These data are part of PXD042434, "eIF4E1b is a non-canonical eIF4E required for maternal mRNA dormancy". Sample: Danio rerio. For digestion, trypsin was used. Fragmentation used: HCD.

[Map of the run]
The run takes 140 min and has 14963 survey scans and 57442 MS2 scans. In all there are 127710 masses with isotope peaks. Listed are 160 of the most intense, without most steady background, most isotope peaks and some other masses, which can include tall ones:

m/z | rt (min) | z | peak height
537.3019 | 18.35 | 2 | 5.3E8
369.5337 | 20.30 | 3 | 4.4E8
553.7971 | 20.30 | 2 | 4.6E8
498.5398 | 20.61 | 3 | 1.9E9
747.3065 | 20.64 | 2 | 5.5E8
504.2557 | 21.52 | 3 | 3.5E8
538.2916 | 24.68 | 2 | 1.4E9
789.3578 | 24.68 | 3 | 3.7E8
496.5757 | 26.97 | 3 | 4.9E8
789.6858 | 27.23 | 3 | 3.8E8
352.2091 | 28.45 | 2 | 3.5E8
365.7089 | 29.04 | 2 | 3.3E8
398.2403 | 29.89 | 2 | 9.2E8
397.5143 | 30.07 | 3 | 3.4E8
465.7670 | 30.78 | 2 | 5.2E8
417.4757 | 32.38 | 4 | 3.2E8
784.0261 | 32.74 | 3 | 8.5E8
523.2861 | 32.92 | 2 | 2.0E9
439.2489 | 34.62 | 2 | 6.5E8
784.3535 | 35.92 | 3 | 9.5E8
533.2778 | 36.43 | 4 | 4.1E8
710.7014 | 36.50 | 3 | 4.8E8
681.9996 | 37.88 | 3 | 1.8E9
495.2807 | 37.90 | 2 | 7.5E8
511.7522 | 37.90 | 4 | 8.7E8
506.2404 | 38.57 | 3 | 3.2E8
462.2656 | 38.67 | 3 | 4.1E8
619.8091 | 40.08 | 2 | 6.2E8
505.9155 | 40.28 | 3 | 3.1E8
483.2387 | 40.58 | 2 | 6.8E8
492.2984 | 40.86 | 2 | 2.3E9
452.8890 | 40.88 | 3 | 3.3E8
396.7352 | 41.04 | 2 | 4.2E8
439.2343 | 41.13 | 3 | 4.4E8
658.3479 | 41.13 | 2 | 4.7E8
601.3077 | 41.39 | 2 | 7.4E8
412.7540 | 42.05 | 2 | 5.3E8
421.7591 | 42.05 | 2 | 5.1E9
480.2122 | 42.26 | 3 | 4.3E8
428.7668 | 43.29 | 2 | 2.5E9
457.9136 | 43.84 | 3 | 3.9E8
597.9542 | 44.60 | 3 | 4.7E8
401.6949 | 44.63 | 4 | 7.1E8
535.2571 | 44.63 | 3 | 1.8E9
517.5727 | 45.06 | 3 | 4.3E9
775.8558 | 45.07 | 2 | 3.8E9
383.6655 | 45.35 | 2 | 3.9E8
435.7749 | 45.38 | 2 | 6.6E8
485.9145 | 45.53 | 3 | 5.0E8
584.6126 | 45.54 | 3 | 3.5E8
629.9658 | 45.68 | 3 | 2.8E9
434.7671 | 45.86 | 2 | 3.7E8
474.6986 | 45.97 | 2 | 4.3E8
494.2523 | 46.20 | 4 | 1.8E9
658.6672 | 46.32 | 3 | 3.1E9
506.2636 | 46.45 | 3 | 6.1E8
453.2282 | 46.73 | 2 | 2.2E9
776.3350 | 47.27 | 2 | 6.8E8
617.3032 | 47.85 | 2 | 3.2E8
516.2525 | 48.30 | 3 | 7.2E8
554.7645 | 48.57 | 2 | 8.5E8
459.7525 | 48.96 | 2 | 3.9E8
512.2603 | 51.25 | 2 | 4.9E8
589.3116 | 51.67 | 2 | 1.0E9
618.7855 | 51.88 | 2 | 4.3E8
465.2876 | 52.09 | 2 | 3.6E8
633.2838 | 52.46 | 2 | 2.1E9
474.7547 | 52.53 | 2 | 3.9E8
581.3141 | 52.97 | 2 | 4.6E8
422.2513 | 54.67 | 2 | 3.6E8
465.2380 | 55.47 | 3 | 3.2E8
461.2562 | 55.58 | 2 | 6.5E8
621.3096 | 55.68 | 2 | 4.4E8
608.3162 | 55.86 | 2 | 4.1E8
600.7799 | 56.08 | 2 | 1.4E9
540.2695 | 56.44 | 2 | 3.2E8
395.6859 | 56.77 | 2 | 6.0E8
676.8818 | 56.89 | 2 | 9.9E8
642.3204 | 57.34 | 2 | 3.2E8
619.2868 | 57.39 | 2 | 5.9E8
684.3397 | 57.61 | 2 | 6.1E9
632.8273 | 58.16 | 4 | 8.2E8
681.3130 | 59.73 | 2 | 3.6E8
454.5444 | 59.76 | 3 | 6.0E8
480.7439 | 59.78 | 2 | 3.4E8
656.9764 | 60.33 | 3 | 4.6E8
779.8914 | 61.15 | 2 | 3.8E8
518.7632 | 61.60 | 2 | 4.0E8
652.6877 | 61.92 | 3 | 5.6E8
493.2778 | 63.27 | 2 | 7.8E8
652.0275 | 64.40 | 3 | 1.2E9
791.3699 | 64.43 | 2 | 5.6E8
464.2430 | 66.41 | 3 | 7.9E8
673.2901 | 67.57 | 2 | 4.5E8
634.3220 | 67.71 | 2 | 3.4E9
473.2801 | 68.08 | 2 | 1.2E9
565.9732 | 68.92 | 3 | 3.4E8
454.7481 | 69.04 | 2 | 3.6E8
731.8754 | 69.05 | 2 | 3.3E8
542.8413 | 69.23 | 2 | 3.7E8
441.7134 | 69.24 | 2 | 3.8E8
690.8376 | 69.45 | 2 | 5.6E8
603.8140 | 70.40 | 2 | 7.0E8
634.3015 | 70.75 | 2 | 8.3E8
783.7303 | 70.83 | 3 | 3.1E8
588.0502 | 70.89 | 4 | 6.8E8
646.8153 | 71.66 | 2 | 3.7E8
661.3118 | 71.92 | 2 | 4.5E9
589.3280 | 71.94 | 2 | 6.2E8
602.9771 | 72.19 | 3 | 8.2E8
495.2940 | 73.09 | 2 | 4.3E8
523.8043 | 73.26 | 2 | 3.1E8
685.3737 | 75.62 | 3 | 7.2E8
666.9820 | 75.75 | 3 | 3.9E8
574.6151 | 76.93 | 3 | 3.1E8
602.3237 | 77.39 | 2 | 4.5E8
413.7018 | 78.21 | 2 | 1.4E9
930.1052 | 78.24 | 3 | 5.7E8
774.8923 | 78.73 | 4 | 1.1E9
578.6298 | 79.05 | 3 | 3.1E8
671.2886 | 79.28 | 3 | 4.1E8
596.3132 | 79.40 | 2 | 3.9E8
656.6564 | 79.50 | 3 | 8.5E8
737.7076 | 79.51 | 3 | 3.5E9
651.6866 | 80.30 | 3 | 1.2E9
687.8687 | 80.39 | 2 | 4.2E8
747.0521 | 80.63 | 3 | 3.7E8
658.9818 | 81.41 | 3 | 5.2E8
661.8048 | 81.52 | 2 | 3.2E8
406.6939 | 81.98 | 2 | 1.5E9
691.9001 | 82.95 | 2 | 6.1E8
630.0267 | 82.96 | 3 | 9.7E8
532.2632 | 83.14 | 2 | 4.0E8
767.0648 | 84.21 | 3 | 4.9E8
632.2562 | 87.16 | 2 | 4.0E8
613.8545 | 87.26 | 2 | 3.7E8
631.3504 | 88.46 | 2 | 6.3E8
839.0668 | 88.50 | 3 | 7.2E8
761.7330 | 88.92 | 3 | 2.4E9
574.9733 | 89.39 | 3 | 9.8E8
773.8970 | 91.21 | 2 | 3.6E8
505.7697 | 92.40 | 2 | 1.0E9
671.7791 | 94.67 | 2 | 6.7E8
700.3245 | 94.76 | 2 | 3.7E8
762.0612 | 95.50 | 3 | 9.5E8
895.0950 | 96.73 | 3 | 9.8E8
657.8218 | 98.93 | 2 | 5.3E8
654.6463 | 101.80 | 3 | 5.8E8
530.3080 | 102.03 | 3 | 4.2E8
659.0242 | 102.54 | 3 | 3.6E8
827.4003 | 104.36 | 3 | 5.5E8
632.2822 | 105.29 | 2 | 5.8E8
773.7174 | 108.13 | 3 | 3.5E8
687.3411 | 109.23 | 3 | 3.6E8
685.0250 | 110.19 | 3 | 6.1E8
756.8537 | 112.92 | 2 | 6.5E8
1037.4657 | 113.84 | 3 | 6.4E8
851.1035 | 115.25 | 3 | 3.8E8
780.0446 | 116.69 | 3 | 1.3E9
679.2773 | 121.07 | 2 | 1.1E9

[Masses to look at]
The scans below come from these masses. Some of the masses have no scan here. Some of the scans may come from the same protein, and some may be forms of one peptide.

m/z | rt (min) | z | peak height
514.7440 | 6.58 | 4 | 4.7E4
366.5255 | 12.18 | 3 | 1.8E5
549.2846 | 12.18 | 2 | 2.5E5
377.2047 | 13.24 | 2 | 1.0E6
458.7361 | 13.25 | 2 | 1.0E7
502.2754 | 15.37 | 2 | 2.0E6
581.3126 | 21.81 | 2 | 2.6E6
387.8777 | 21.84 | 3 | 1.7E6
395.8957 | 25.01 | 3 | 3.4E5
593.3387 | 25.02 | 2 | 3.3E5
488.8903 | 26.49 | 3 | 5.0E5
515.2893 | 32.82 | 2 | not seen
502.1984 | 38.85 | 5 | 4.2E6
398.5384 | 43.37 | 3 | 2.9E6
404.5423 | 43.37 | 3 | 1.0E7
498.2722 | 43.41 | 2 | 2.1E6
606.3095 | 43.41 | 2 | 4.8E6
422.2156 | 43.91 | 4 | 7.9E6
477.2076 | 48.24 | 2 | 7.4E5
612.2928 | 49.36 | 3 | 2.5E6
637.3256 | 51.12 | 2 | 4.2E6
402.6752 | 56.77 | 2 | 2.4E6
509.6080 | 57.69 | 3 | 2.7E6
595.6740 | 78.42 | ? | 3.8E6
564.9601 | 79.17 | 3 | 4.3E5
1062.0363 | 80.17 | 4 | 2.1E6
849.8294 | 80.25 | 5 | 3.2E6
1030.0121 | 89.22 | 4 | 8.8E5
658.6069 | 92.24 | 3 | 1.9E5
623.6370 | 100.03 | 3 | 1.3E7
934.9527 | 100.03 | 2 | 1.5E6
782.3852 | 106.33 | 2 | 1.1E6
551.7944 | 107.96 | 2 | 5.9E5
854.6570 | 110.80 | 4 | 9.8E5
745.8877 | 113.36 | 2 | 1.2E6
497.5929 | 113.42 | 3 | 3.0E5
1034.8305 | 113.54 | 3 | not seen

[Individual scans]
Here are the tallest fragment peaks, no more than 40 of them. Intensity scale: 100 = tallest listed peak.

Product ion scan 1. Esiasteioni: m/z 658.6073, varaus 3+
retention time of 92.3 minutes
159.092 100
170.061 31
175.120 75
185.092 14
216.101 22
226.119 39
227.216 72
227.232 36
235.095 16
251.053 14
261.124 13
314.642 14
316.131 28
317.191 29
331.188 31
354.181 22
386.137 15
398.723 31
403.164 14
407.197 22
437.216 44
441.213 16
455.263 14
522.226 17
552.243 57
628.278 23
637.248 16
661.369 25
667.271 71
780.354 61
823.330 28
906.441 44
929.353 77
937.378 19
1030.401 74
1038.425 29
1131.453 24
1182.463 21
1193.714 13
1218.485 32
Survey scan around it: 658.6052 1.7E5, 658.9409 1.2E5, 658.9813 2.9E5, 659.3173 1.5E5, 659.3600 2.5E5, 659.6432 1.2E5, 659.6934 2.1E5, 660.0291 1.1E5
Peak identities:
ion	m/z
y1	175.120
y3	437.216
y4	552.243
y5	667.271
y6	780.354
y7	929.353
y8	1030.401
y9	1131.453
y10	1218.485
b2	316.131
b3	403.164
b5	628.278
int. SP	185.092
int. PQ	226.119
int. TC[+45.9877]	251.053
int. PQQ	354.181
int. SPQQ	441.213
W immonium	159.092
First choice: WESPQQSTTC[+45.9877]LDDFDR
Match probability: 90%

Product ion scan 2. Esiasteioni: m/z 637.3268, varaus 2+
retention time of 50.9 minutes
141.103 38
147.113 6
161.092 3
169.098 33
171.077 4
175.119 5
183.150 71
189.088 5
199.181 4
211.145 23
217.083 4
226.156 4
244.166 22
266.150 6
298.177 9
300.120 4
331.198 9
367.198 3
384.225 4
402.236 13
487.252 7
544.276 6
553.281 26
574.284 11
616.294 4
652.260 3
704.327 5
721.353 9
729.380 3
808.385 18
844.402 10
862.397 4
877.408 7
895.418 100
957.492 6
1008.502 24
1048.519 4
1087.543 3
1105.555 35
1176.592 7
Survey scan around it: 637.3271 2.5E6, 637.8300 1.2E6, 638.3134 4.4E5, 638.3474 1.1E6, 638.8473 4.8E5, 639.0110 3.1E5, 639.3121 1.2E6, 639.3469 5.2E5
Peak identities:
ion	m/z
y1	147.113
y2	244.166
y3	331.198
y4	402.236
y6	574.284
y7	721.353
y8	808.385
y9	895.418
y10	1008.502
y11	1105.555
y11²⁺	553.281
y12	1176.592
b2	169.098
b3	266.150
y2-H2O	226.156
y4-H2O	384.225
y7-NH3	704.327
y9-H2O	877.408
y11-H2O	1087.543
y11-H2O²⁺	544.276
a2	141.103
int. PI-CO	183.150
int. PI	211.145
int. PIS	298.177
First choice: PAPISSFGDASPK
Match probability: 99%

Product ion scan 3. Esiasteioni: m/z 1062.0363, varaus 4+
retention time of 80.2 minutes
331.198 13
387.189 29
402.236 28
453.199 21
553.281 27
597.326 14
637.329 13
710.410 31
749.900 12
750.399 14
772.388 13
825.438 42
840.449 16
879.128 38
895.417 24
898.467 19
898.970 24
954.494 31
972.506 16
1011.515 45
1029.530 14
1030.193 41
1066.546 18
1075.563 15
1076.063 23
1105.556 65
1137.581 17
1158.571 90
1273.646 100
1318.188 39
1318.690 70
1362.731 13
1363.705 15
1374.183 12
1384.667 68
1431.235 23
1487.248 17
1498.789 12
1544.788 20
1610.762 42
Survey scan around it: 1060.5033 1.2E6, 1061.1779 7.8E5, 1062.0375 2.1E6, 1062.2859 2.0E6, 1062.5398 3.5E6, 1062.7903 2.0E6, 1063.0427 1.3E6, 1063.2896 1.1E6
Against scan 2, the neutral mass is about 2971.48 Da heavier. Recurring here: that scan's y3, y4, y9, y11 and y11²⁺.
Peak identities:
ion	m/z
y3	331.198
y4	402.236
y9	895.417
y11	1105.556
y11²⁺	553.281
y13	1273.646
y13²⁺	637.329
y15	1498.789
y15²⁺	749.900
y18²⁺	898.467
y20²⁺	1011.515
y21²⁺	1075.563
y26²⁺	1318.188
y26³⁺	879.128
y28²⁺	1431.235
y28³⁺	954.494
b3	387.189
b5	597.326
b6	710.410
b7	825.438
b8	972.506
b9	1029.530
b10	1158.571
b12	1384.667
b14	1610.762
b25²⁺	1374.183
y29-NH3²⁺	1487.248
int. EPEP	453.199
y15²⁺ 13C	750.399
y18²⁺ 13C	898.970
y21²⁺ 13C	1076.063
y26²⁺ 13C	1318.690
First choice: KEEPLLDFGEPEPEPSSTIKPEPEAPKPAPISSFGDASPK
Match probability: 90%

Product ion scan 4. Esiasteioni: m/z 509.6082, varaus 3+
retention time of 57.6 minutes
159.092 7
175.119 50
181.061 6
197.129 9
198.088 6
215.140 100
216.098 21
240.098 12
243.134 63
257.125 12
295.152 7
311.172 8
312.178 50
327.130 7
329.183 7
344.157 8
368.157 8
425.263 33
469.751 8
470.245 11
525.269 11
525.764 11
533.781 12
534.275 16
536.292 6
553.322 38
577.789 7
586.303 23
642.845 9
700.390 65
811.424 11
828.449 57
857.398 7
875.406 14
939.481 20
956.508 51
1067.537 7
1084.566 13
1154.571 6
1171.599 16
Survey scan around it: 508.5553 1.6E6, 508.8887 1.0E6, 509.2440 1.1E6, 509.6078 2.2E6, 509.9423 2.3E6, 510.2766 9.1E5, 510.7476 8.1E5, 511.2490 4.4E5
Peak identities:
ion	m/z
y1	175.119
y2	312.178
y3	425.263
y4	553.322
y5	700.390
y6	828.449
y7	956.508
y8	1084.566
y9	1171.599
y9²⁺	586.303
y10²⁺	642.845
b2	243.134
y2-NH3	295.152
y4-NH3	536.292
y6-NH3	811.424
y7-NH3	939.481
y7-NH3²⁺	470.245
y8-NH3	1067.537
y8-NH3²⁺	534.275
y9-NH3	1154.571
y9-NH3²⁺	577.789
a2	215.140
int. SQ-H2O	198.088
int. SQ	216.098
int. QQ	257.125
int. LSQ-H2O	311.172
int. LSQ	329.183
int. SQQ	344.157
First choice: IELSQQQFQIHR
Match probability: 99%

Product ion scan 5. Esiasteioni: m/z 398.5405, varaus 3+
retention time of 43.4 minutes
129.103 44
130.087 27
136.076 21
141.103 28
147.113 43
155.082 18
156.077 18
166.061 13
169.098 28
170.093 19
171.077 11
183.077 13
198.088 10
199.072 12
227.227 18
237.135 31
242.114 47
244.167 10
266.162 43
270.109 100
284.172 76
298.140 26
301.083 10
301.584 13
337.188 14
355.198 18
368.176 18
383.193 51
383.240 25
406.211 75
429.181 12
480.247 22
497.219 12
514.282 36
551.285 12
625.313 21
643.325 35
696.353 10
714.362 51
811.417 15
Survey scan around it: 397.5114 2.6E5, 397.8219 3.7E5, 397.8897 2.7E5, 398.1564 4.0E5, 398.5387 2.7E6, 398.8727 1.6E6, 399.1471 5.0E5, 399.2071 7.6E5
Peak identities:
ion	m/z
y1	147.113
y2	284.172
y3	383.240
y4	514.282
y5	643.325
y6	714.362
y7	811.417
y7²⁺	406.211
b2	199.072
b3	270.109
b4	383.193
b5	480.247
b6	551.285
y1-H2O	129.103
y1-NH3	130.087
y2-H2O	266.162
y5-H2O	625.313
y6-H2O	696.353
a2	171.077
a3	242.114
a4	355.198
int. PA-CO	141.103
int. T[Dehydrated]A	155.082
int. PA	169.098
int. VH	237.135
int. PAE	298.140
int. MVH	368.176
int. PAEM	429.181
int. EMVH	497.219
First choice: DT[Dehydrated]ALPAEMVHK
Match probability: 60%
Not ruled out: D[Dehydrated]TALPAEMVHK (25%)
Localization is not certain.

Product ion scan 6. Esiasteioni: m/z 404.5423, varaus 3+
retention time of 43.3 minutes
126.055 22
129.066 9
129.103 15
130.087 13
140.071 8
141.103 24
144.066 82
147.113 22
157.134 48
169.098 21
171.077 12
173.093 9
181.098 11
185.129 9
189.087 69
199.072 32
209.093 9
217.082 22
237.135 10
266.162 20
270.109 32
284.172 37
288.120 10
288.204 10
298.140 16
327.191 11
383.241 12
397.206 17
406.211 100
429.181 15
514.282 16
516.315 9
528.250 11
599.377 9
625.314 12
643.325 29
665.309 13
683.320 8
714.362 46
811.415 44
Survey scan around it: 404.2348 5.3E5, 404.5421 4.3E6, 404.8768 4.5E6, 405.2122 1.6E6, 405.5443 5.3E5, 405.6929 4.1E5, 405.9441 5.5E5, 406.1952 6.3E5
Peak identities:
ion	m/z
y1	147.113
y2	284.172
y3	383.241
y4	514.282
y5	643.325
y6	714.362
y7	811.415
y7²⁺	406.211
b2	217.082
b3	288.120
y1-H2O	129.103
y1-NH3	130.087
y2-H2O	266.162
y5-H2O	625.314
y7-H2O²⁺	397.206
b2-H2O	199.072
b3-H2O	270.109
a2	189.087
int. PA-CO	141.103
int. AL-CO	157.134
int. PA	169.098
int. TA	173.093
int. AL	185.129
int. VH	237.135
int. PAE	298.140
int. PAEM	429.181
int. PAEMV	528.250
int. PAEMVH	665.309
First choice: DTALPAEMVHK
Match probability: 99%

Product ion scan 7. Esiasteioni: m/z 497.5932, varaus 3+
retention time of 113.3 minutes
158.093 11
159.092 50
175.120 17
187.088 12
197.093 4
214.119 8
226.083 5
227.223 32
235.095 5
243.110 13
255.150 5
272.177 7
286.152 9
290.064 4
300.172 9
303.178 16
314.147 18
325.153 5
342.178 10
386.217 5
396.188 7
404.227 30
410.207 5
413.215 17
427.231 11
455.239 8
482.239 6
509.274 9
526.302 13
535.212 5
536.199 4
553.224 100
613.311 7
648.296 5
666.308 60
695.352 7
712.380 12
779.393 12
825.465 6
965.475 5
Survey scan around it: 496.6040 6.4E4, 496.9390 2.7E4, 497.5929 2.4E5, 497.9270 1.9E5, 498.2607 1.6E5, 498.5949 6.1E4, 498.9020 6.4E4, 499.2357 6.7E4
Peak identities:
ion	m/z
y1	175.120
y3	303.178
y4	404.227
y5	553.224
y6	666.308
y7	779.393
y8	965.475
b2	214.119
b3	342.178
b4	413.215
b5	526.302
b6	712.380
b7	825.465
y1-NH3	158.093
y3-NH3	286.152
y4-H2O	386.217
y5-H2O	535.212
y5-NH3	536.199
y6-H2O	648.296
b2-NH3	197.093
b3-NH3	325.153
b4-NH3	396.188
b5-NH3	509.274
b6-NH3	695.352
int. NQ	243.110
int. IW-CO	272.177
int. IW	300.172
int. NQA	314.147
int. NQAI	427.231
W immonium	159.092
First choice: VNQAIWLLC[+45.9877]TGAR
Match probability: 90%

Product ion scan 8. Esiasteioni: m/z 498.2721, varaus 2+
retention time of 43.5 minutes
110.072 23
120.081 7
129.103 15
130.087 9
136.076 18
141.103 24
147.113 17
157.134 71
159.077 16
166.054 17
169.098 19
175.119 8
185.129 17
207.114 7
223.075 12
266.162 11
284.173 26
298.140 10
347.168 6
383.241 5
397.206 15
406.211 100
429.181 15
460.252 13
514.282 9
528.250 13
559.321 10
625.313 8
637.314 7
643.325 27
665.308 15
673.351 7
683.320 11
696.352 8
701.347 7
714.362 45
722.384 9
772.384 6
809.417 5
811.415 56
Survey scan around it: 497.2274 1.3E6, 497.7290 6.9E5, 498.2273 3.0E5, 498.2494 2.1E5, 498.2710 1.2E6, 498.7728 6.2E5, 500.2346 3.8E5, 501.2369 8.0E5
Compared with scan 6, this peptide measures about 216.08 Da lighter. Shared peaks include that scan's y1, y2, y3, y4, y5, y6, y7 and y7²⁺.
Peak identities:
ion	m/z
y1	147.113
y2	284.173
y3	383.241
y4	514.282
y5	643.325
y6	714.362
y7	811.415
y7²⁺	406.211
b2	185.129
y1-H2O	129.103
y1-NH3	130.087
y2-H2O	266.162
y5-H2O	625.313
y6-H2O	696.352
y7-H2O²⁺	397.206
a2	157.134
int. PA-CO	141.103
int. PA	169.098
int. PAE	298.140
int. PAEM	429.181
int. PAEMV	528.250
int. PAEMVH	665.308
H immonium	110.072
First choice: ALPAEMVHK
Match probability: 99%

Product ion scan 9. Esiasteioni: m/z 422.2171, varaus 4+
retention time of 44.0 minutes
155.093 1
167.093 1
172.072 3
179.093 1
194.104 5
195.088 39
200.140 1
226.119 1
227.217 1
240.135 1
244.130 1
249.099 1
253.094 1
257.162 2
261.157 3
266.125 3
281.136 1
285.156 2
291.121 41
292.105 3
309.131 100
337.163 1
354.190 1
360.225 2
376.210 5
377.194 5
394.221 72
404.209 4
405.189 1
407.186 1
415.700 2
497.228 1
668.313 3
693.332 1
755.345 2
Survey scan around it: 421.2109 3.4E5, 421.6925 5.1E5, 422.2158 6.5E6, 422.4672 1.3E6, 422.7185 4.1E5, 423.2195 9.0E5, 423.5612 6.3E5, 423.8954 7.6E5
Peak identities:
ion	m/z
y2	261.157
y3	360.225
b2	266.125
b3	337.163
b6	693.332
b7²⁺	415.700
b8²⁺	497.228
b10³⁺	405.189
y2-NH3	244.130
b2-NH3	249.099
b7-NH3²⁺	407.186
First choice: HQAQIDHYYGLVNK
Match probability: 90%

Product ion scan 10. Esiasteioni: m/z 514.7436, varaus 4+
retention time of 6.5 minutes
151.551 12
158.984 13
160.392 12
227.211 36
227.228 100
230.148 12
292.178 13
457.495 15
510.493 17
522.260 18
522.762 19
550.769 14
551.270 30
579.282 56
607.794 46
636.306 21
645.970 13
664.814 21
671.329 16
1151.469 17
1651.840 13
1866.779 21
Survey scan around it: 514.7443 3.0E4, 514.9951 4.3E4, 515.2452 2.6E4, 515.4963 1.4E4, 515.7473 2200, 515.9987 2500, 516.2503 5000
Peak identities: no assignments
First choice: none found

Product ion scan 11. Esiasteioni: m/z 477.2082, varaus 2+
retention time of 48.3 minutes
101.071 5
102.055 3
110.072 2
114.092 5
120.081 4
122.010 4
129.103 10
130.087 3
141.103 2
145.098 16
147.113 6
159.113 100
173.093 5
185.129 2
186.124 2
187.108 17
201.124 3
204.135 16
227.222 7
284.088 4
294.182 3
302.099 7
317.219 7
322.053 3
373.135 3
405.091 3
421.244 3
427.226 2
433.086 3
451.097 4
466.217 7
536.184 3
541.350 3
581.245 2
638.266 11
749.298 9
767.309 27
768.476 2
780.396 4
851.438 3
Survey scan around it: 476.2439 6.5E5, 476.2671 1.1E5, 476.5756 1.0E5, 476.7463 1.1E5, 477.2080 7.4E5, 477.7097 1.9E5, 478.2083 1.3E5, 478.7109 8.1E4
Peak identities:
ion	m/z
y1	147.113
y2	204.135
y3	317.219
y4	466.217
y5	581.245
y6	638.266
y7	767.309
b2	187.108
y1-H2O	129.103
y1-NH3	130.087
y2-H2O	186.124
y7-H2O	749.298
a2	159.113
int. EGD-H2O	284.088
int. EGD	302.099
int. GDC[+45.9877]	322.053
int. EGDC[+45.9877]	451.097
E immonium	102.055
First choice: SVEGDC[+45.9877]LGK
Match probability: 90%

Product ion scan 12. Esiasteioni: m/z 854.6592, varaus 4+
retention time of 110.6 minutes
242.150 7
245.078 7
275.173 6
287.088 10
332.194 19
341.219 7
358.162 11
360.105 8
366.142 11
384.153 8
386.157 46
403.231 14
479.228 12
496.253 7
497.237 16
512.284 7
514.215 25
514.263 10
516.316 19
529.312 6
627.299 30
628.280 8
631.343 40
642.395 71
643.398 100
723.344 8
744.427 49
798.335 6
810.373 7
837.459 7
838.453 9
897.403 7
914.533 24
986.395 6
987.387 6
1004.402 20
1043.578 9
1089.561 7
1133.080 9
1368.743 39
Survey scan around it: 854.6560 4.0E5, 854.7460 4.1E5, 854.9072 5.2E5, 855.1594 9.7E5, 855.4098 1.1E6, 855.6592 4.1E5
Peak identities:
ion	m/z
y3	275.173
y4	332.194
y5	403.231
y6	516.316
y7	631.343
y8	744.427
y10	914.533
y11	1043.578
y14	1368.743
y17²⁺	838.453
y22²⁺	1089.561
y23²⁺	1133.080
b5	514.263
b9	1004.402
b4-NH3	384.153
b5-H2O	496.253
b5-NH3	497.237
b6-H2O	627.299
b6-NH3	628.280
b9-H2O	986.395
int. LAG	242.150
int. DE	245.078
int. EVE	358.162
int. DED	360.105
First choice: QANSLMDEDFSSSEAQAHVPEVEGILDLAGGAK
Match probability: 90%

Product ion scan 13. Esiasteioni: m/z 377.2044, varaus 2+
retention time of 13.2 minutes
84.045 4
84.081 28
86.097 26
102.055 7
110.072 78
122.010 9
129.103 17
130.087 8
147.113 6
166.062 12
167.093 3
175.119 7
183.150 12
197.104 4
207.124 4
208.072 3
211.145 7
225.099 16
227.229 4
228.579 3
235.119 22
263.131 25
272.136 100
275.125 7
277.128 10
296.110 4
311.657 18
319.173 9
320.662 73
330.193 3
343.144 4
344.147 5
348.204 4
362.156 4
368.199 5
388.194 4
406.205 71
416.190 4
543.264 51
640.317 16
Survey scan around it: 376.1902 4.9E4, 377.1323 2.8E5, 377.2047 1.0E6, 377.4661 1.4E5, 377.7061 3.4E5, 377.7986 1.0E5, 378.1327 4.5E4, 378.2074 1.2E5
Peak identities:
ion	m/z
y1	175.119
y3	319.173
y4	406.205
y5	543.264
y5²⁺	272.136
y6	640.317
y6²⁺	320.662
b2	211.145
b3	348.204
y4-H2O	388.194
y5-H2O²⁺	263.131
y6-H2O²⁺	311.657
b3-H2O	330.193
a2	183.150
precursor-H2O²⁺	368.199
int. HS-CO	197.104
int. PH-CO	207.124
int. HS	225.099
int. PH	235.119
L/I immonium	86.097
H immonium	110.072
First choice: LPHSSGR
Match probability: 98%

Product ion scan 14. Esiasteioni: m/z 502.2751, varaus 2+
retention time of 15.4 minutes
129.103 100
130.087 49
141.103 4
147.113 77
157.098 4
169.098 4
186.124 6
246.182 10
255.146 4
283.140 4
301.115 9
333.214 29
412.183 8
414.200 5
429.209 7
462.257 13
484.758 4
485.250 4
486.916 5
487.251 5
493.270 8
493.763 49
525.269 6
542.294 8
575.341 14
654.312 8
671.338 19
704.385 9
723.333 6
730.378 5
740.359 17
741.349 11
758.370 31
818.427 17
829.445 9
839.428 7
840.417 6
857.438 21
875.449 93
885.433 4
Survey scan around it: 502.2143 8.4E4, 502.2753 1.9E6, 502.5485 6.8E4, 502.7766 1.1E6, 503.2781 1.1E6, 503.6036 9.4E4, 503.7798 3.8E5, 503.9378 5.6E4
Peak identities:
ion	m/z
y1	147.113
y2	246.182
y3	333.214
y4	462.257
y5	575.341
y6	704.385
y7	818.427
y8	875.449
b2	186.124
b4	429.209
b5	542.294
b6	671.338
b7	758.370
b8	857.438
y1-H2O	129.103
y1-NH3	130.087
b2-NH3	169.098
b3-NH3	283.140
b4-NH3	412.183
b5-NH3	525.269
b6-NH3	654.312
b7-H2O	740.359
b7-NH3	741.349
b8-H2O	839.428
b8-NH3	840.417
a7	730.378
a8	829.445
precursor-H2O²⁺	493.270
precursor-NH3²⁺	493.763
int. GNE	301.115
int. GNEL	414.200
First choice: KGNELESVK
Match probability: 99%

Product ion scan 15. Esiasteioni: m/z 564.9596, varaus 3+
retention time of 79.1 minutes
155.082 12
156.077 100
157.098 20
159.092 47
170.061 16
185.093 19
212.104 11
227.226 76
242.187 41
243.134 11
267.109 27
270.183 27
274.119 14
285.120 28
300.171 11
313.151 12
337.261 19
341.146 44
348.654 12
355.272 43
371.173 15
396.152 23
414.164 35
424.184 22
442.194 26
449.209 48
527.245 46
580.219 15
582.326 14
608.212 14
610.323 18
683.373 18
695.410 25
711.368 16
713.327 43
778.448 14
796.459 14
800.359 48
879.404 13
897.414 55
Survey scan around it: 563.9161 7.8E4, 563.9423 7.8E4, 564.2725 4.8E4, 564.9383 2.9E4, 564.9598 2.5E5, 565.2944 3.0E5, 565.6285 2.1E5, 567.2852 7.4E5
Peak identities:
ion	m/z
y1	156.077
y2	285.120
y3	414.164
y4	527.245
y5	713.327
y6	800.359
y7	897.414
y7²⁺	449.209
b2	242.187
b3	355.272
b7	695.410
b8	796.459
y2-H2O	267.109
y3-H2O	396.152
y7-H2O	879.404
b3-H2O	337.261
b8-H2O	778.448
int. PG	155.082
int. PS-CO	157.098
int. PS	185.093
int. PGG	212.104
int. LE	243.134
int. SW	274.119
int. WL	300.171
int. PGGE	341.146
int. PSW	371.173
int. PGGET	442.194
W immonium	159.092
First choice: LKLPGGETPSWLEEH
Match probability: 99%

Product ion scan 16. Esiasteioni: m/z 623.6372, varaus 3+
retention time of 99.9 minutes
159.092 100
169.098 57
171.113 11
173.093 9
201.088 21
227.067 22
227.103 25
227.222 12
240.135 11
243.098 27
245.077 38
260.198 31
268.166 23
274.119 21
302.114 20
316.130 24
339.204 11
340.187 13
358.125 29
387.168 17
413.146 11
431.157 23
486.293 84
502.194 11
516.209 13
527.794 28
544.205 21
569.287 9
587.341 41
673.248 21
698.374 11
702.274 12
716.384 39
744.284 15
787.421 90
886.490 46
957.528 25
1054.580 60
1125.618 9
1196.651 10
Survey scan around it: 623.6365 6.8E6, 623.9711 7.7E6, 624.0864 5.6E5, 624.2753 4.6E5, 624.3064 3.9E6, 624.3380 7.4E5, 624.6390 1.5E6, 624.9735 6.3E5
Peak identities:
ion	m/z
y2	260.198
y4	486.293
y5	587.341
y6	716.384
y7	787.421
y8	886.490
y9	957.528
y10	1054.580
y10²⁺	527.794
y11	1125.618
y12	1196.651
b2	243.098
b3	358.125
b4	544.205
b5	673.248
b6	744.284
y6-H2O	698.374
a4	516.209
int. AP	169.098
int. AV	171.113
int. EA-CO	173.093
int. EA	201.088
int. ED-H2O	227.067
int. PE	227.103
int. AAP	240.135
int. ED	245.077
int. PAV	268.166
int. DW-CO	274.119
int. DW	302.114
int. WE	316.130
int. APAV	339.204
int. PEI	340.187
int. WEA	387.168
int. EDW-H2O	413.146
int. EDW	431.157
int. DWEA	502.194
W immonium	159.092
First choice: [Acetyl]-AEDWEAAPAVAETPEIK
Match probability: 99%

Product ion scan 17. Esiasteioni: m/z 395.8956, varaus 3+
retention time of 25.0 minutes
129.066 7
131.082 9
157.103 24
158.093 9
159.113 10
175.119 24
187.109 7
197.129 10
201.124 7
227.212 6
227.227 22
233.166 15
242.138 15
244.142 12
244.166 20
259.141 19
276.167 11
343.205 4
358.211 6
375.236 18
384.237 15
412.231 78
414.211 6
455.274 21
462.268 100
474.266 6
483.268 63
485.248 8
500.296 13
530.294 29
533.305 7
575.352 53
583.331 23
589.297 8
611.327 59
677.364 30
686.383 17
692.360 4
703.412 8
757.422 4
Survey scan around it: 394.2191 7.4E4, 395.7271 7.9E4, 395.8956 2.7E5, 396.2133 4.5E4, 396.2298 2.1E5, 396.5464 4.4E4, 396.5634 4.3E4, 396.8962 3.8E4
Peak identities:
ion	m/z
y1	175.119
y2	276.167
y3	375.236
y4	462.268
y5	575.352
y6	703.412
b2	244.142
b4	412.231
b5	483.268
b5²⁺	242.138
b6	611.327
y1-NH3	158.093
y2-NH3	259.141
y3-NH3	358.211
y6-NH3	686.383
y6-H2O²⁺	343.205
y7-NH3	757.422
a4	384.237
a5	455.274
a6	583.331
int. SV-CO	159.113
int. SV	187.109
int. IS	201.124
First choice: RSPAAQISVTR
Match probability: 99%

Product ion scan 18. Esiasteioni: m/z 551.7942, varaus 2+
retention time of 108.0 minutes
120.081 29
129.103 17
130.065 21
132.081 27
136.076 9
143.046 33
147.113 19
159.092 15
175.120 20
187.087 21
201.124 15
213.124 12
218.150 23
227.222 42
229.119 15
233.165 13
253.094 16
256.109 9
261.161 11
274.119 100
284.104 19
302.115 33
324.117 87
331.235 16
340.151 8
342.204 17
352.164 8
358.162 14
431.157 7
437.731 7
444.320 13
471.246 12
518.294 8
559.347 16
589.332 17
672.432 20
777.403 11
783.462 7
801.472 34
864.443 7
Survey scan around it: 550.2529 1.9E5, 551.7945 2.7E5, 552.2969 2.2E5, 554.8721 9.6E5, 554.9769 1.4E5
Peak identities:
ion	m/z
y1	147.113
y2	218.150
y3	331.235
y4	444.320
y5	559.347
y6	672.432
y7	801.472
b2	302.115
b3	431.157
y1-H2O	129.103
y2-NH3	201.124
y7-H2O	783.462
b2-H2O	284.104
a2	274.119
int. LD	229.119
int. ELD-H2O	340.151
int. LDL	342.204
int. ELD	358.162
int. ELDL	471.246
W immonium	159.092
First choice: DWELDLLAK
Match probability: 99%

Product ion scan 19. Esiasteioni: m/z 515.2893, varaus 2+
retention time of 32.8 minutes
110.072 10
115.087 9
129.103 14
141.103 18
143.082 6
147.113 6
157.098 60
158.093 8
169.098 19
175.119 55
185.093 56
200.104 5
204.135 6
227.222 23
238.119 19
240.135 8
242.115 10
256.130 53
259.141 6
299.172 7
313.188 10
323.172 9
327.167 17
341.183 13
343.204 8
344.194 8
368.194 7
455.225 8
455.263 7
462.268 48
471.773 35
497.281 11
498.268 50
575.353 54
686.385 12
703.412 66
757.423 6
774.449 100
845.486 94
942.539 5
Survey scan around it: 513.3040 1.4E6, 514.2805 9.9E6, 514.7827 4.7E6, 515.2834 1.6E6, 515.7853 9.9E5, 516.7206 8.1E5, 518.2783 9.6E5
Compared with scan 17, this peptide measures about 156.10 Da lighter. Shared peaks include scan 17's y1, y4, y5 and y6. Moved by the same mass: scan 17's b4 to 256.130 (b3 here), b5 to 327.167 (b4 here), b6 to 455.225 (b5 here).
Peak identities:
ion	m/z
y1	175.119
y4	462.268
y5	575.353
y6	703.412
y7	774.449
y8	845.486
y9	942.539
y9²⁺	471.773
b2	185.093
b3	256.130
b4	327.167
b5	455.225
y1-NH3	158.093
y2-NH3	259.141
y6-NH3	686.385
y6-H2O²⁺	343.204
y7-NH3	757.423
b3-H2O	238.119
a2	157.098
a4	299.172
int. AA-CO	115.087
int. PA-CO	141.103
int. AA	143.082
int. PA	169.098
int. AQ	200.104
int. PAA	240.135
int. AQI	313.188
int. PAAQ	368.194
First choice: SPAAQISVTR
Match probability: 99%

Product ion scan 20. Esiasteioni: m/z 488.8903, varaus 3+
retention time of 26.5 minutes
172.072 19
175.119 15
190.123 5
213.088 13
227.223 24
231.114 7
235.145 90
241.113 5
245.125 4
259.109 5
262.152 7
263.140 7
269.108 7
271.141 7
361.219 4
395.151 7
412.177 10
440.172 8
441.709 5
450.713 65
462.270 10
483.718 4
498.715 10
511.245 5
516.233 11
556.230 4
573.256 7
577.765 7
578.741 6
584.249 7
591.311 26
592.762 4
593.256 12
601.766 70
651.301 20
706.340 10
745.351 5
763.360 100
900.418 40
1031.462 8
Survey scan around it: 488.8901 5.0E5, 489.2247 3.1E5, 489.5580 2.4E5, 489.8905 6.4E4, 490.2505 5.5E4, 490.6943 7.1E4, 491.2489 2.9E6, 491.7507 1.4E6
Peak identities:
ion	m/z
y1	175.119
y2	262.152
y3	361.219
y4	462.270
y5	591.311
y6	706.340
y7	763.360
y8	900.418
y8²⁺	450.713
y9	1031.462
y9²⁺	516.233
y10²⁺	573.256
y11²⁺	601.766
y12²⁺	651.301
b2	263.140
y7-H2O	745.351
y8-H2O²⁺	441.709
y11-H2O²⁺	592.762
b11-H2O²⁺	593.256
a2	235.145
int. GN	172.072
int. MH-CO	241.113
int. MH	269.108
int. VGN	271.141
int. GNMH	440.172
First choice: YVGNMHGDETVSR
Match probability: 99%

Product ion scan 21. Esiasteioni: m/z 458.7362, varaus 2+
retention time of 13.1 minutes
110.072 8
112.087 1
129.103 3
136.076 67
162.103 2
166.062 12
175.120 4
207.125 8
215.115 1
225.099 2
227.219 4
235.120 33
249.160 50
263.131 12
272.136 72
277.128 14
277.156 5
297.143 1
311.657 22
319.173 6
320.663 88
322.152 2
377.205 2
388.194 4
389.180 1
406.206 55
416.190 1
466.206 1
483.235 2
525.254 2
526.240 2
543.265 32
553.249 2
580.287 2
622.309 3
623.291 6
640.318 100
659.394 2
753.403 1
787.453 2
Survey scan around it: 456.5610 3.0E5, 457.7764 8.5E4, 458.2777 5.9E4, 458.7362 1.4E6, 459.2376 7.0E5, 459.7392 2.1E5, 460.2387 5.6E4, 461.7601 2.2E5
Relative to scan 13, this peptide measures about 163.06 Da heavier. The two peak together, so the shorter may have broken off the longer in the ion source. Shared peaks include that scan's y1, y3, y4, y5, y5²⁺, y6 and y6²⁺.
Peak identities:
ion	m/z
y1	175.120
y3	319.173
y4	406.206
y5	543.265
y5²⁺	272.136
y6	640.318
y6²⁺	320.663
y7	753.403
y7²⁺	377.205
b2	277.156
y2-NH3	215.115
y4-H2O	388.194
y4-NH3	389.180
y5-H2O	525.254
y5-NH3	526.240
y5-H2O²⁺	263.131
y6-H2O	622.309
y6-NH3	623.291
y6-H2O²⁺	311.657
b5-H2O	580.287
a2	249.160
int. PH-CO	207.125
int. HS	225.099
int. PH	235.120
int. PHS	322.152
int. PHSSG	466.206
H immonium	110.072
R-NH3 immonium	112.087
Y immonium	136.076
First choice: YLPHSSGR
Match probability: 99%

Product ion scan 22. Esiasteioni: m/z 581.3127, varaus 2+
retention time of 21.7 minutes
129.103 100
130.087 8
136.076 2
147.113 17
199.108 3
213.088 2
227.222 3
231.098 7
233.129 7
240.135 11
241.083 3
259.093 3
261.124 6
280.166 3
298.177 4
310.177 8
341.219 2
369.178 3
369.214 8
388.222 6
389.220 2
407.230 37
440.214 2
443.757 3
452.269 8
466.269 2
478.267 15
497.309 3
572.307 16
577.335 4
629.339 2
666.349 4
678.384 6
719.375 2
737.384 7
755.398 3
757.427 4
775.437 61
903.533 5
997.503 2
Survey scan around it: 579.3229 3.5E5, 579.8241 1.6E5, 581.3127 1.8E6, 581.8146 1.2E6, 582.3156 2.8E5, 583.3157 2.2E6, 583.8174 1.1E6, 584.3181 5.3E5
Peak identities:
ion	m/z
y1	147.113
y2	310.177
y3	407.230
y4	478.267
y5	577.335
y6	678.384
y7	775.437
y7²⁺	388.222
y8	903.533
y8²⁺	452.269
b2	259.093
b7	755.398
y1-H2O	129.103
y1-NH3	130.087
y3-H2O	389.220
y7-H2O	757.427
y8-NH3²⁺	443.757
b2-H2O	241.083
b3-H2O	369.178
b6-H2O	666.349
b7-H2O	737.384
b9-H2O	997.503
a2	231.098
precursor-H2O²⁺	572.307
int. PT	199.108
int. PY-CO	233.129
int. PY	261.124
int. PTV-H2O	280.166
int. PTV	298.177
int. PTVA	369.214
int. PTVAP	466.269
Y immonium	136.076
First choice: EEKPTVAPYK
Match probability: 99%

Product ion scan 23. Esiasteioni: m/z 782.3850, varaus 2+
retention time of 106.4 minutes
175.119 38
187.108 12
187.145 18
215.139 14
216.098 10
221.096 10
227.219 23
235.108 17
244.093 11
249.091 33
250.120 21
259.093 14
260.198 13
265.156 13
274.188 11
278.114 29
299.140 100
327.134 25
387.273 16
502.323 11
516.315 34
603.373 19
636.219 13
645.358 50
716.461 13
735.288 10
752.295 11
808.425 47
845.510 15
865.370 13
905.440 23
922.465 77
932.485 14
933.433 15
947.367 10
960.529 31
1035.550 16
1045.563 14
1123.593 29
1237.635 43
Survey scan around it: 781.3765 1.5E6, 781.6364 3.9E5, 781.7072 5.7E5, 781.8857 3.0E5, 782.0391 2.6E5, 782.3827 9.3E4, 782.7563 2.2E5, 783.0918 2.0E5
Peak identities:
ion	m/z
y2	260.198
y4	502.323
y5	603.373
y6	716.461
y8	960.529
y9	1123.593
y10	1237.635
b2	327.134
a2	299.140
First choice: YYNYDELTELLK
Match probability: 99%

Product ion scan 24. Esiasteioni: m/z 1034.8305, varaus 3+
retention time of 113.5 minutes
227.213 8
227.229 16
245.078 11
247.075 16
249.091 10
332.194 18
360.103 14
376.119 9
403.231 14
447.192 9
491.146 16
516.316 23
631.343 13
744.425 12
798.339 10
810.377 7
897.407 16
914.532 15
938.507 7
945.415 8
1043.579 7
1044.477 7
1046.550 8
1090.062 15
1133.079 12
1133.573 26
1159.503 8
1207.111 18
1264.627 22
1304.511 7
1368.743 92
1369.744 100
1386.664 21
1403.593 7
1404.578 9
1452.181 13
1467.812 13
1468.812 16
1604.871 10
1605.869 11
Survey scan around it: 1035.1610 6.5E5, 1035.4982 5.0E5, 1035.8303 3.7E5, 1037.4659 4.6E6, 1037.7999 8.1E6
Relative to scan 12, the neutral mass is about 313.14 Da lighter. Recurring here: scan 12's y5, y6, y7, y8, y10, y11, y14 and y23²⁺.
Peak identities:
ion	m/z
y4	332.194
y5	403.231
y6	516.316
y7	631.343
y8	744.425
y10	914.532
y11	1043.579
y14	1368.743
y15	1467.812
y16	1604.871
y23²⁺	1133.079
b4	447.192
int. DED	360.103
int. MDE	376.119
int. MDED	491.146
y23²⁺ 13C	1133.573
y14 13C	1369.744
y15 13C	1468.812
y16 13C	1605.869
First choice: SLMDEDFSSSEAQAHVPEVEGILDLAGGAK
Match probability: 90%

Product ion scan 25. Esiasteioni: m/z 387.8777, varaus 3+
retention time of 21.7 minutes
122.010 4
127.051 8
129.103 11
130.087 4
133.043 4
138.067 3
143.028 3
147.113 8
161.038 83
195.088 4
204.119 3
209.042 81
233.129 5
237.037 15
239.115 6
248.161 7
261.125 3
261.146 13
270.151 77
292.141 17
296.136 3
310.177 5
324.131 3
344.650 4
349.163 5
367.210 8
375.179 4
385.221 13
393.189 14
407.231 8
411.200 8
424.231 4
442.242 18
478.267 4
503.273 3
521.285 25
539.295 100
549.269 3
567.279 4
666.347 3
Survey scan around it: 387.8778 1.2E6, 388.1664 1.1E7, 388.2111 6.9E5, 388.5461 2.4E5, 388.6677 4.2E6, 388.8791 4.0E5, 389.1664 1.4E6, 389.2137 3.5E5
Same neutral mass as scan 22, at another charge and at about the same time. Recurring here: that scan's y1, y2, y3 and y4.
Peak identities:
ion	m/z
y1	147.113
y2	310.177
y3	407.231
y3²⁺	204.119
y4	478.267
y1-H2O	129.103
y1-NH3	130.087
b5-H2O	567.279
b6-H2O	666.347
First choice: EEKPTVAPYK
Match probability: 90%

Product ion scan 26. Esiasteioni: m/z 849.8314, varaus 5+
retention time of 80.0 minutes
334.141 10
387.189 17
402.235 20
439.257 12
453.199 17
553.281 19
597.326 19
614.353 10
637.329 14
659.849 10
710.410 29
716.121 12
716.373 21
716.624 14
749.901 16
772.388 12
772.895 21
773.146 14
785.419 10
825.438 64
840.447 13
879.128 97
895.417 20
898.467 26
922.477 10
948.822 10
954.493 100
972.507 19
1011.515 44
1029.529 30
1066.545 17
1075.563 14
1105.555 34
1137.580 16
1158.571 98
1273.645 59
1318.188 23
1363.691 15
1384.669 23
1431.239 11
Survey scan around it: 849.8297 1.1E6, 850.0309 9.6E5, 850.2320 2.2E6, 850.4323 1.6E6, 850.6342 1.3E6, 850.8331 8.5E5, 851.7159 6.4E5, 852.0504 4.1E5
Same neutral mass as scan 3, in a different charge state and at about the same time. Recurring here: scan 3's y15²⁺, y18²⁺, y20²⁺, y21²⁺, y26²⁺, y26³⁺, y28²⁺ and y28³⁺.
Peak identities:
ion	m/z
y4	402.235
y9	895.417
y11	1105.555
y11²⁺	553.281
y13	1273.645
y13²⁺	637.329
y15²⁺	749.901
y16²⁺	785.419
y18²⁺	898.467
y20²⁺	1011.515
y21²⁺	1075.563
y26²⁺	1318.188
y26³⁺	879.128
y28²⁺	1431.239
y28³⁺	954.493
b3	387.189
b5	597.326
b6	710.410
b7	825.438
b8	972.507
b9	1029.529
b10	1158.571
b12	1384.669
int. FGE	334.141
int. PLLD	439.257
int. EPEP	453.199
int. PSSTIK	614.353
First choice: KEEPLLDFGEPEPEPSSTIKPEPEAPKPAPISSFGDASPK
Match probability: 90%

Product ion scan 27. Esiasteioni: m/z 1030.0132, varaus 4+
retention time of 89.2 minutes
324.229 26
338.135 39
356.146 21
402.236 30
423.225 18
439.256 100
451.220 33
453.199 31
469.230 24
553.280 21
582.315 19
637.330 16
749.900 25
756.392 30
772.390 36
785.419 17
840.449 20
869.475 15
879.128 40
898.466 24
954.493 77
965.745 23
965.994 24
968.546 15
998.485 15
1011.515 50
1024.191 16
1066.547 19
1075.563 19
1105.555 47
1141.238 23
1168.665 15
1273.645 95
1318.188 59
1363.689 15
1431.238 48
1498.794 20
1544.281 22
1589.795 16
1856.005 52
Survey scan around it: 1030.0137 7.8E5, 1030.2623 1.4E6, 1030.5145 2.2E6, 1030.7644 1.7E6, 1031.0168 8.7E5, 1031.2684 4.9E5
Against scan 3, this peptide measures about 128.09 Da lighter. Shared peaks include that scan's y15²⁺, y18²⁺, y20²⁺, y21²⁺, y26²⁺, y26³⁺, y28²⁺ and y28³⁺. Shifted by that mass: that scan's b5 to 469.230 (b4 here), b6 to 582.315 (b5 here).
Peak identities:
ion	m/z
y4	402.236
y11	1105.555
y11²⁺	553.280
y13	1273.645
y13²⁺	637.330
y15	1498.794
y15²⁺	749.900
y16²⁺	785.419
y18²⁺	898.466
y20²⁺	1011.515
y21²⁺	1075.563
y26²⁺	1318.188
y26³⁺	879.128
y28²⁺	1431.238
y28³⁺	954.493
y30²⁺	1544.281
b3	356.146
b4	469.230
b5	582.315
b3-H2O	338.135
b4-H2O	451.220
int. PLL	324.229
int. PLLD	439.256
int. EPEP	453.199
First choice: EEPLLDFGEPEPEPSSTIKPEPEAPKPAPISSFGDASPK
Match probability: 90%

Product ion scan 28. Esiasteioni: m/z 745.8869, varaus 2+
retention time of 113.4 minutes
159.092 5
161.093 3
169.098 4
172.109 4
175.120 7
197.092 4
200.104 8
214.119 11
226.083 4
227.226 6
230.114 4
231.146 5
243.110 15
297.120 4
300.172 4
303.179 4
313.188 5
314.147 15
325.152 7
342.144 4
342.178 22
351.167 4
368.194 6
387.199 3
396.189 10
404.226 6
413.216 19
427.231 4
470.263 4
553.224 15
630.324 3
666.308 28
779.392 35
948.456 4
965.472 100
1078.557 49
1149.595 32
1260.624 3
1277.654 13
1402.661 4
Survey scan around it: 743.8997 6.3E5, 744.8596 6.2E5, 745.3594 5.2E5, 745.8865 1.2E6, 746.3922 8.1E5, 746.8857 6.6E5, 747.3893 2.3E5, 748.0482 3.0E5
The same neutral mass as scan 7, at another charge and at about the same time. Shared peaks include that scan's b4, y1, y3, y4, y5, y6, y7 and y8.
Peak identities:
ion	m/z
y1	175.120
y3	303.179
y4	404.226
y5	553.224
y6	666.308
y7	779.392
y8	965.472
y9	1078.557
y10	1149.595
y11	1277.654
b2	214.119
b3	342.178
b4	413.216
y4-NH3	387.199
y11-NH3	1260.624
y11-H2O²⁺	630.324
b2-NH3	197.092
b3-NH3	325.152
b4-NH3	396.189
int. QA-CO	172.109
int. QA	200.104
int. TGA	230.114
int. NQ	243.110
int. IW	300.172
int. QAI	313.188
int. NQA	314.147
int. NQAI	427.231
W immonium	159.092
First choice: VNQAIWLLC[+45.9877]TGAR
Match probability: 90%

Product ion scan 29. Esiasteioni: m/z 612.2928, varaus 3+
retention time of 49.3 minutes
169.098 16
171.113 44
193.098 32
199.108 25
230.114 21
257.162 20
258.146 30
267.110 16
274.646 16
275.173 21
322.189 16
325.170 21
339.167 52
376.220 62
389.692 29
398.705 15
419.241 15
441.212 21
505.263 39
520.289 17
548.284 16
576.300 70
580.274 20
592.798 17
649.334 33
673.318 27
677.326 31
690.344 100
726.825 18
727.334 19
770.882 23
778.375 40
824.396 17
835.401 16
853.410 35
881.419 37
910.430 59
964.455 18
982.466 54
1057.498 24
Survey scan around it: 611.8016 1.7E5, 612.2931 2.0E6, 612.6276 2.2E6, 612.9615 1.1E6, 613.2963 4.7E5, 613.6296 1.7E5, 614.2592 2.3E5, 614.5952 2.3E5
Peak identities:
ion	m/z
y2	275.173
y3	376.220
y4	505.263
y5	576.300
y6	690.344
y7	853.410
y8	910.430
y9	1057.498
y12²⁺	726.825
b2	199.108
b5	520.289
b6	649.334
b6²⁺	325.170
b7	778.375
b7²⁺	389.692
b9	982.466
y2-H2O	257.162
y2-NH3	258.146
y6-NH3	673.318
y7-H2O	835.401
b9-H2O	964.455
a2	171.113
int. PA	169.098
int. TQ	230.114
int. HE	267.110
int. ALH	322.189
int. PALH	419.241
int. PALHE	548.284
int. PALHEE	677.326
y12²⁺ 13C	727.334
First choice: TPALHEEFGYNAETQK
Match probability: 99%

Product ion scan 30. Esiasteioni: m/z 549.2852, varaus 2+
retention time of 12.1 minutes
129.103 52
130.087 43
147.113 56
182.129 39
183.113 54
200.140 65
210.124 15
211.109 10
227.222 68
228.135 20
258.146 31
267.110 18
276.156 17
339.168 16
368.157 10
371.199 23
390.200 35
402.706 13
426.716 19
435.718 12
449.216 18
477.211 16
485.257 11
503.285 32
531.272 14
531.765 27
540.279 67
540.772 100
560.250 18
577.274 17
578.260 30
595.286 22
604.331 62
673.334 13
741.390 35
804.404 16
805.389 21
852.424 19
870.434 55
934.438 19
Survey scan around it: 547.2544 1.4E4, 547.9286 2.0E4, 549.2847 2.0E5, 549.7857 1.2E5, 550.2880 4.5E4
Peak identities:
ion	m/z
y1	147.113
y2	276.156
y3	390.200
y4	503.285
y5	604.331
y6	741.390
y6²⁺	371.199
y7	870.434
y7²⁺	435.718
y8²⁺	485.257
b2	228.135
b5	595.286
y1-H2O	129.103
y1-NH3	130.087
y2-H2O	258.146
y7-H2O	852.424
y7-H2O²⁺	426.716
b2-H2O	210.124
b2-NH3	211.109
b3-H2O	339.168
b4-NH3	477.211
b5-H2O	577.274
b5-NH3	578.260
b7-H2O	804.404
b7-NH3	805.389
b7-H2O²⁺	402.706
b8-NH3	934.438
a2	200.140
precursor-H2O²⁺	540.279
precursor-NH3²⁺	540.772
int. EH	267.110
int. EHT	368.157
First choice: QVEHTLNEK
Match probability: 99%

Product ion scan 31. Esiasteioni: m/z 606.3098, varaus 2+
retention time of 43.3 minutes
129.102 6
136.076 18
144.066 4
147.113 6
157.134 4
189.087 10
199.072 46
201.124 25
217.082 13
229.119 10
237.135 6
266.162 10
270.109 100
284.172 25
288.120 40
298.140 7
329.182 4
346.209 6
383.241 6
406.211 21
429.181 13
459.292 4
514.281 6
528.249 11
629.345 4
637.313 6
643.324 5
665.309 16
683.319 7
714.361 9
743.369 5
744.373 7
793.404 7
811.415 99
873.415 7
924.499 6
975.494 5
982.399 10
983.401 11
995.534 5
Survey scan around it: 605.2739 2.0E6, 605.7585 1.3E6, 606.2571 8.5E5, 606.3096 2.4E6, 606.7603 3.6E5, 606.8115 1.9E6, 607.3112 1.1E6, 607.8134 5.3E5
The same neutral mass as scan 6, at another charge and at about the same time. Shared peaks include scan 6's y1, y2, y3, y4, y5, y6, y7 and y7²⁺.
Peak identities:
ion	m/z
y1	147.113
y2	284.172
y3	383.241
y4	514.281
y5	643.324
y6	714.361
y7	811.415
y7²⁺	406.211
y8	924.499
y9	995.534
b2	217.082
b3	288.120
y1-H2O	129.102
y2-H2O	266.162
y7-H2O	793.404
b2-H2O	199.072
b3-H2O	270.109
a2	189.087
int. VH	237.135
int. PAE	298.140
int. PAEM	429.181
int. PAEMV	528.249
int. PAEMVH	665.309
First choice: DTALPAEMVHK
Match probability: 99%

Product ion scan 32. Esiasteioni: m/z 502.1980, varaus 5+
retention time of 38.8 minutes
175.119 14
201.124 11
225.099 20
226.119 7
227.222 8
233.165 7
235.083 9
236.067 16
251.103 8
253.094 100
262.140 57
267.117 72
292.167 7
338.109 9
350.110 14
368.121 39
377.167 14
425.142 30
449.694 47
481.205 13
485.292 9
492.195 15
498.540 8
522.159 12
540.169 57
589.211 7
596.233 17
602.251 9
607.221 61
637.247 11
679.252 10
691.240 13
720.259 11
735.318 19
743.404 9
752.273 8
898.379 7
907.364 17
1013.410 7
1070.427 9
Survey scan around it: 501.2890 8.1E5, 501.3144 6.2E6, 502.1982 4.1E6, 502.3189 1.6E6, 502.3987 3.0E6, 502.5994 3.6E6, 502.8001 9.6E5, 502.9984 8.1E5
Peak identities: no assignments
First choice: none found

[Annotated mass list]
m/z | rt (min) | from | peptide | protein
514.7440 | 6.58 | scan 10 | no label | -
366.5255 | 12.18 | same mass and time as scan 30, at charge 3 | QVEHTLNEK | prkacbb
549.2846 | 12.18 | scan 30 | QVEHTLNEK | prkacbb
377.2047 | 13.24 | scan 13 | LPHSSGR | rps5
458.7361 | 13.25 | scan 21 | YLPHSSGR | rps5
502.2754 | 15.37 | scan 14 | KGNELESVK | prkacbb
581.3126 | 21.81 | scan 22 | EEKPTVAPYK | rtn4a
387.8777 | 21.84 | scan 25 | EEKPTVAPYK | rtn4a
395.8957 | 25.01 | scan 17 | RSPAAQISVTR | arfip1
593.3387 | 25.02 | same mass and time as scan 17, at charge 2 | RSPAAQISVTR | arfip1
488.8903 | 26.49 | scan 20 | YVGNMHGDETVSR | cpda
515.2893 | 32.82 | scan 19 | SPAAQISVTR | arfip1
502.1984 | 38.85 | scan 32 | no label | -
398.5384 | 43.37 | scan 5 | DT[Dehydrated]ALPAEMVHK (site uncertain) | rtn4a
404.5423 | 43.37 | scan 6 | DTALPAEMVHK | rtn4a
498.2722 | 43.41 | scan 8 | ALPAEMVHK | rtn4a
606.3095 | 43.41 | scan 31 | DTALPAEMVHK | rtn4a
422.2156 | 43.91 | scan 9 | HQAQIDHYYGLVNK | rtn4a
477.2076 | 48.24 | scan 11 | SVEGDC[+45.9877]LGK | cpda
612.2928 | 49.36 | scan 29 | TPALHEEFGYNAETQK | arfip1
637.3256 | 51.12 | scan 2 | PAPISSFGDASPK | rtn4a
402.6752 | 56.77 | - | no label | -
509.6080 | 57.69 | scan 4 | IELSQQQFQIHR | arfip1
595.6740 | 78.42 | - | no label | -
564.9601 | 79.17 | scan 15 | LKLPGGETPSWLEEH | arfip1
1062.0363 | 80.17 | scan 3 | KEEPLLDFGEPEPEPSSTIKPEPEAPKPAPISSFGDASPK | rtn4a
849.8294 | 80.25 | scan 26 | KEEPLLDFGEPEPEPSSTIKPEPEAPKPAPISSFGDASPK | rtn4a
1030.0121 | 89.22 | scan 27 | EEPLLDFGEPEPEPSSTIKPEPEAPKPAPISSFGDASPK | rtn4a
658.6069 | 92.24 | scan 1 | WESPQQSTTC[+45.9877]LDDFDR | prkacbb
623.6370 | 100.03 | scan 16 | [Acetyl]-AEDWEAAPAVAETPEIK | rps5
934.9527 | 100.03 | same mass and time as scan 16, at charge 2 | [Acetyl]-AEDWEAAPAVAETPEIK | rps5
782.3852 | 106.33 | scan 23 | YYNYDELTELLK | cpda
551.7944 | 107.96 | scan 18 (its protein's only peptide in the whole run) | DWELDLLAK | aven (rests on one peptide)
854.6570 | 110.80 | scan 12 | QANSLMDEDFSSSEAQAHVPEVEGILDLAGGAK | rtn4a
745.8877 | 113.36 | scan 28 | VNQAIWLLC[+45.9877]TGAR | rps5
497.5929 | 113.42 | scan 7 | VNQAIWLLC[+45.9877]TGAR | rps5
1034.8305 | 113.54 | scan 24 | SLMDEDFSSSEAQAHVPEVEGILDLAGGAK | rtn4a

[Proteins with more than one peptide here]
- Scans 1, 14 and 30: 3 peptides of cAMP-dependent protein kinase (prkacbb, Q3ZB92). These scans cover residues 9-17, 31-46 and 85-93 of its 351 residues.
- Scans 2, 3, 5, 6, 8, 9, 12, 22, 24, 25, 26, 27 and 31: 9 peptides of Reticulon (rtn4a, Q4G5W2). These scans cover residues 27-59, 72-111, 119-128, 210-220 and 288-301 of its 322 residues.
- Scans 4, 15, 17, 19 and 29: 5 peptides of Arfaptin-1 isoform X1 (arfip1, A0AC58GU18). These scans cover residues 114-124, 314-329, 397-408 and 466-480 of its 480 residues.
- Scans 7, 13, 16, 21 and 28: 4 peptides of Small ribosomal subunit protein uS7 (rps5, Q8JHH3). These scans cover residues 2-18, 48-55 and 147-159 of its 204 residues.
- Scans 11, 20 and 23: 3 peptides of Carboxypeptidase D (cpda, E7F254). These scans cover residues 46-57, 103-115 and 158-166 of its 1350 residues.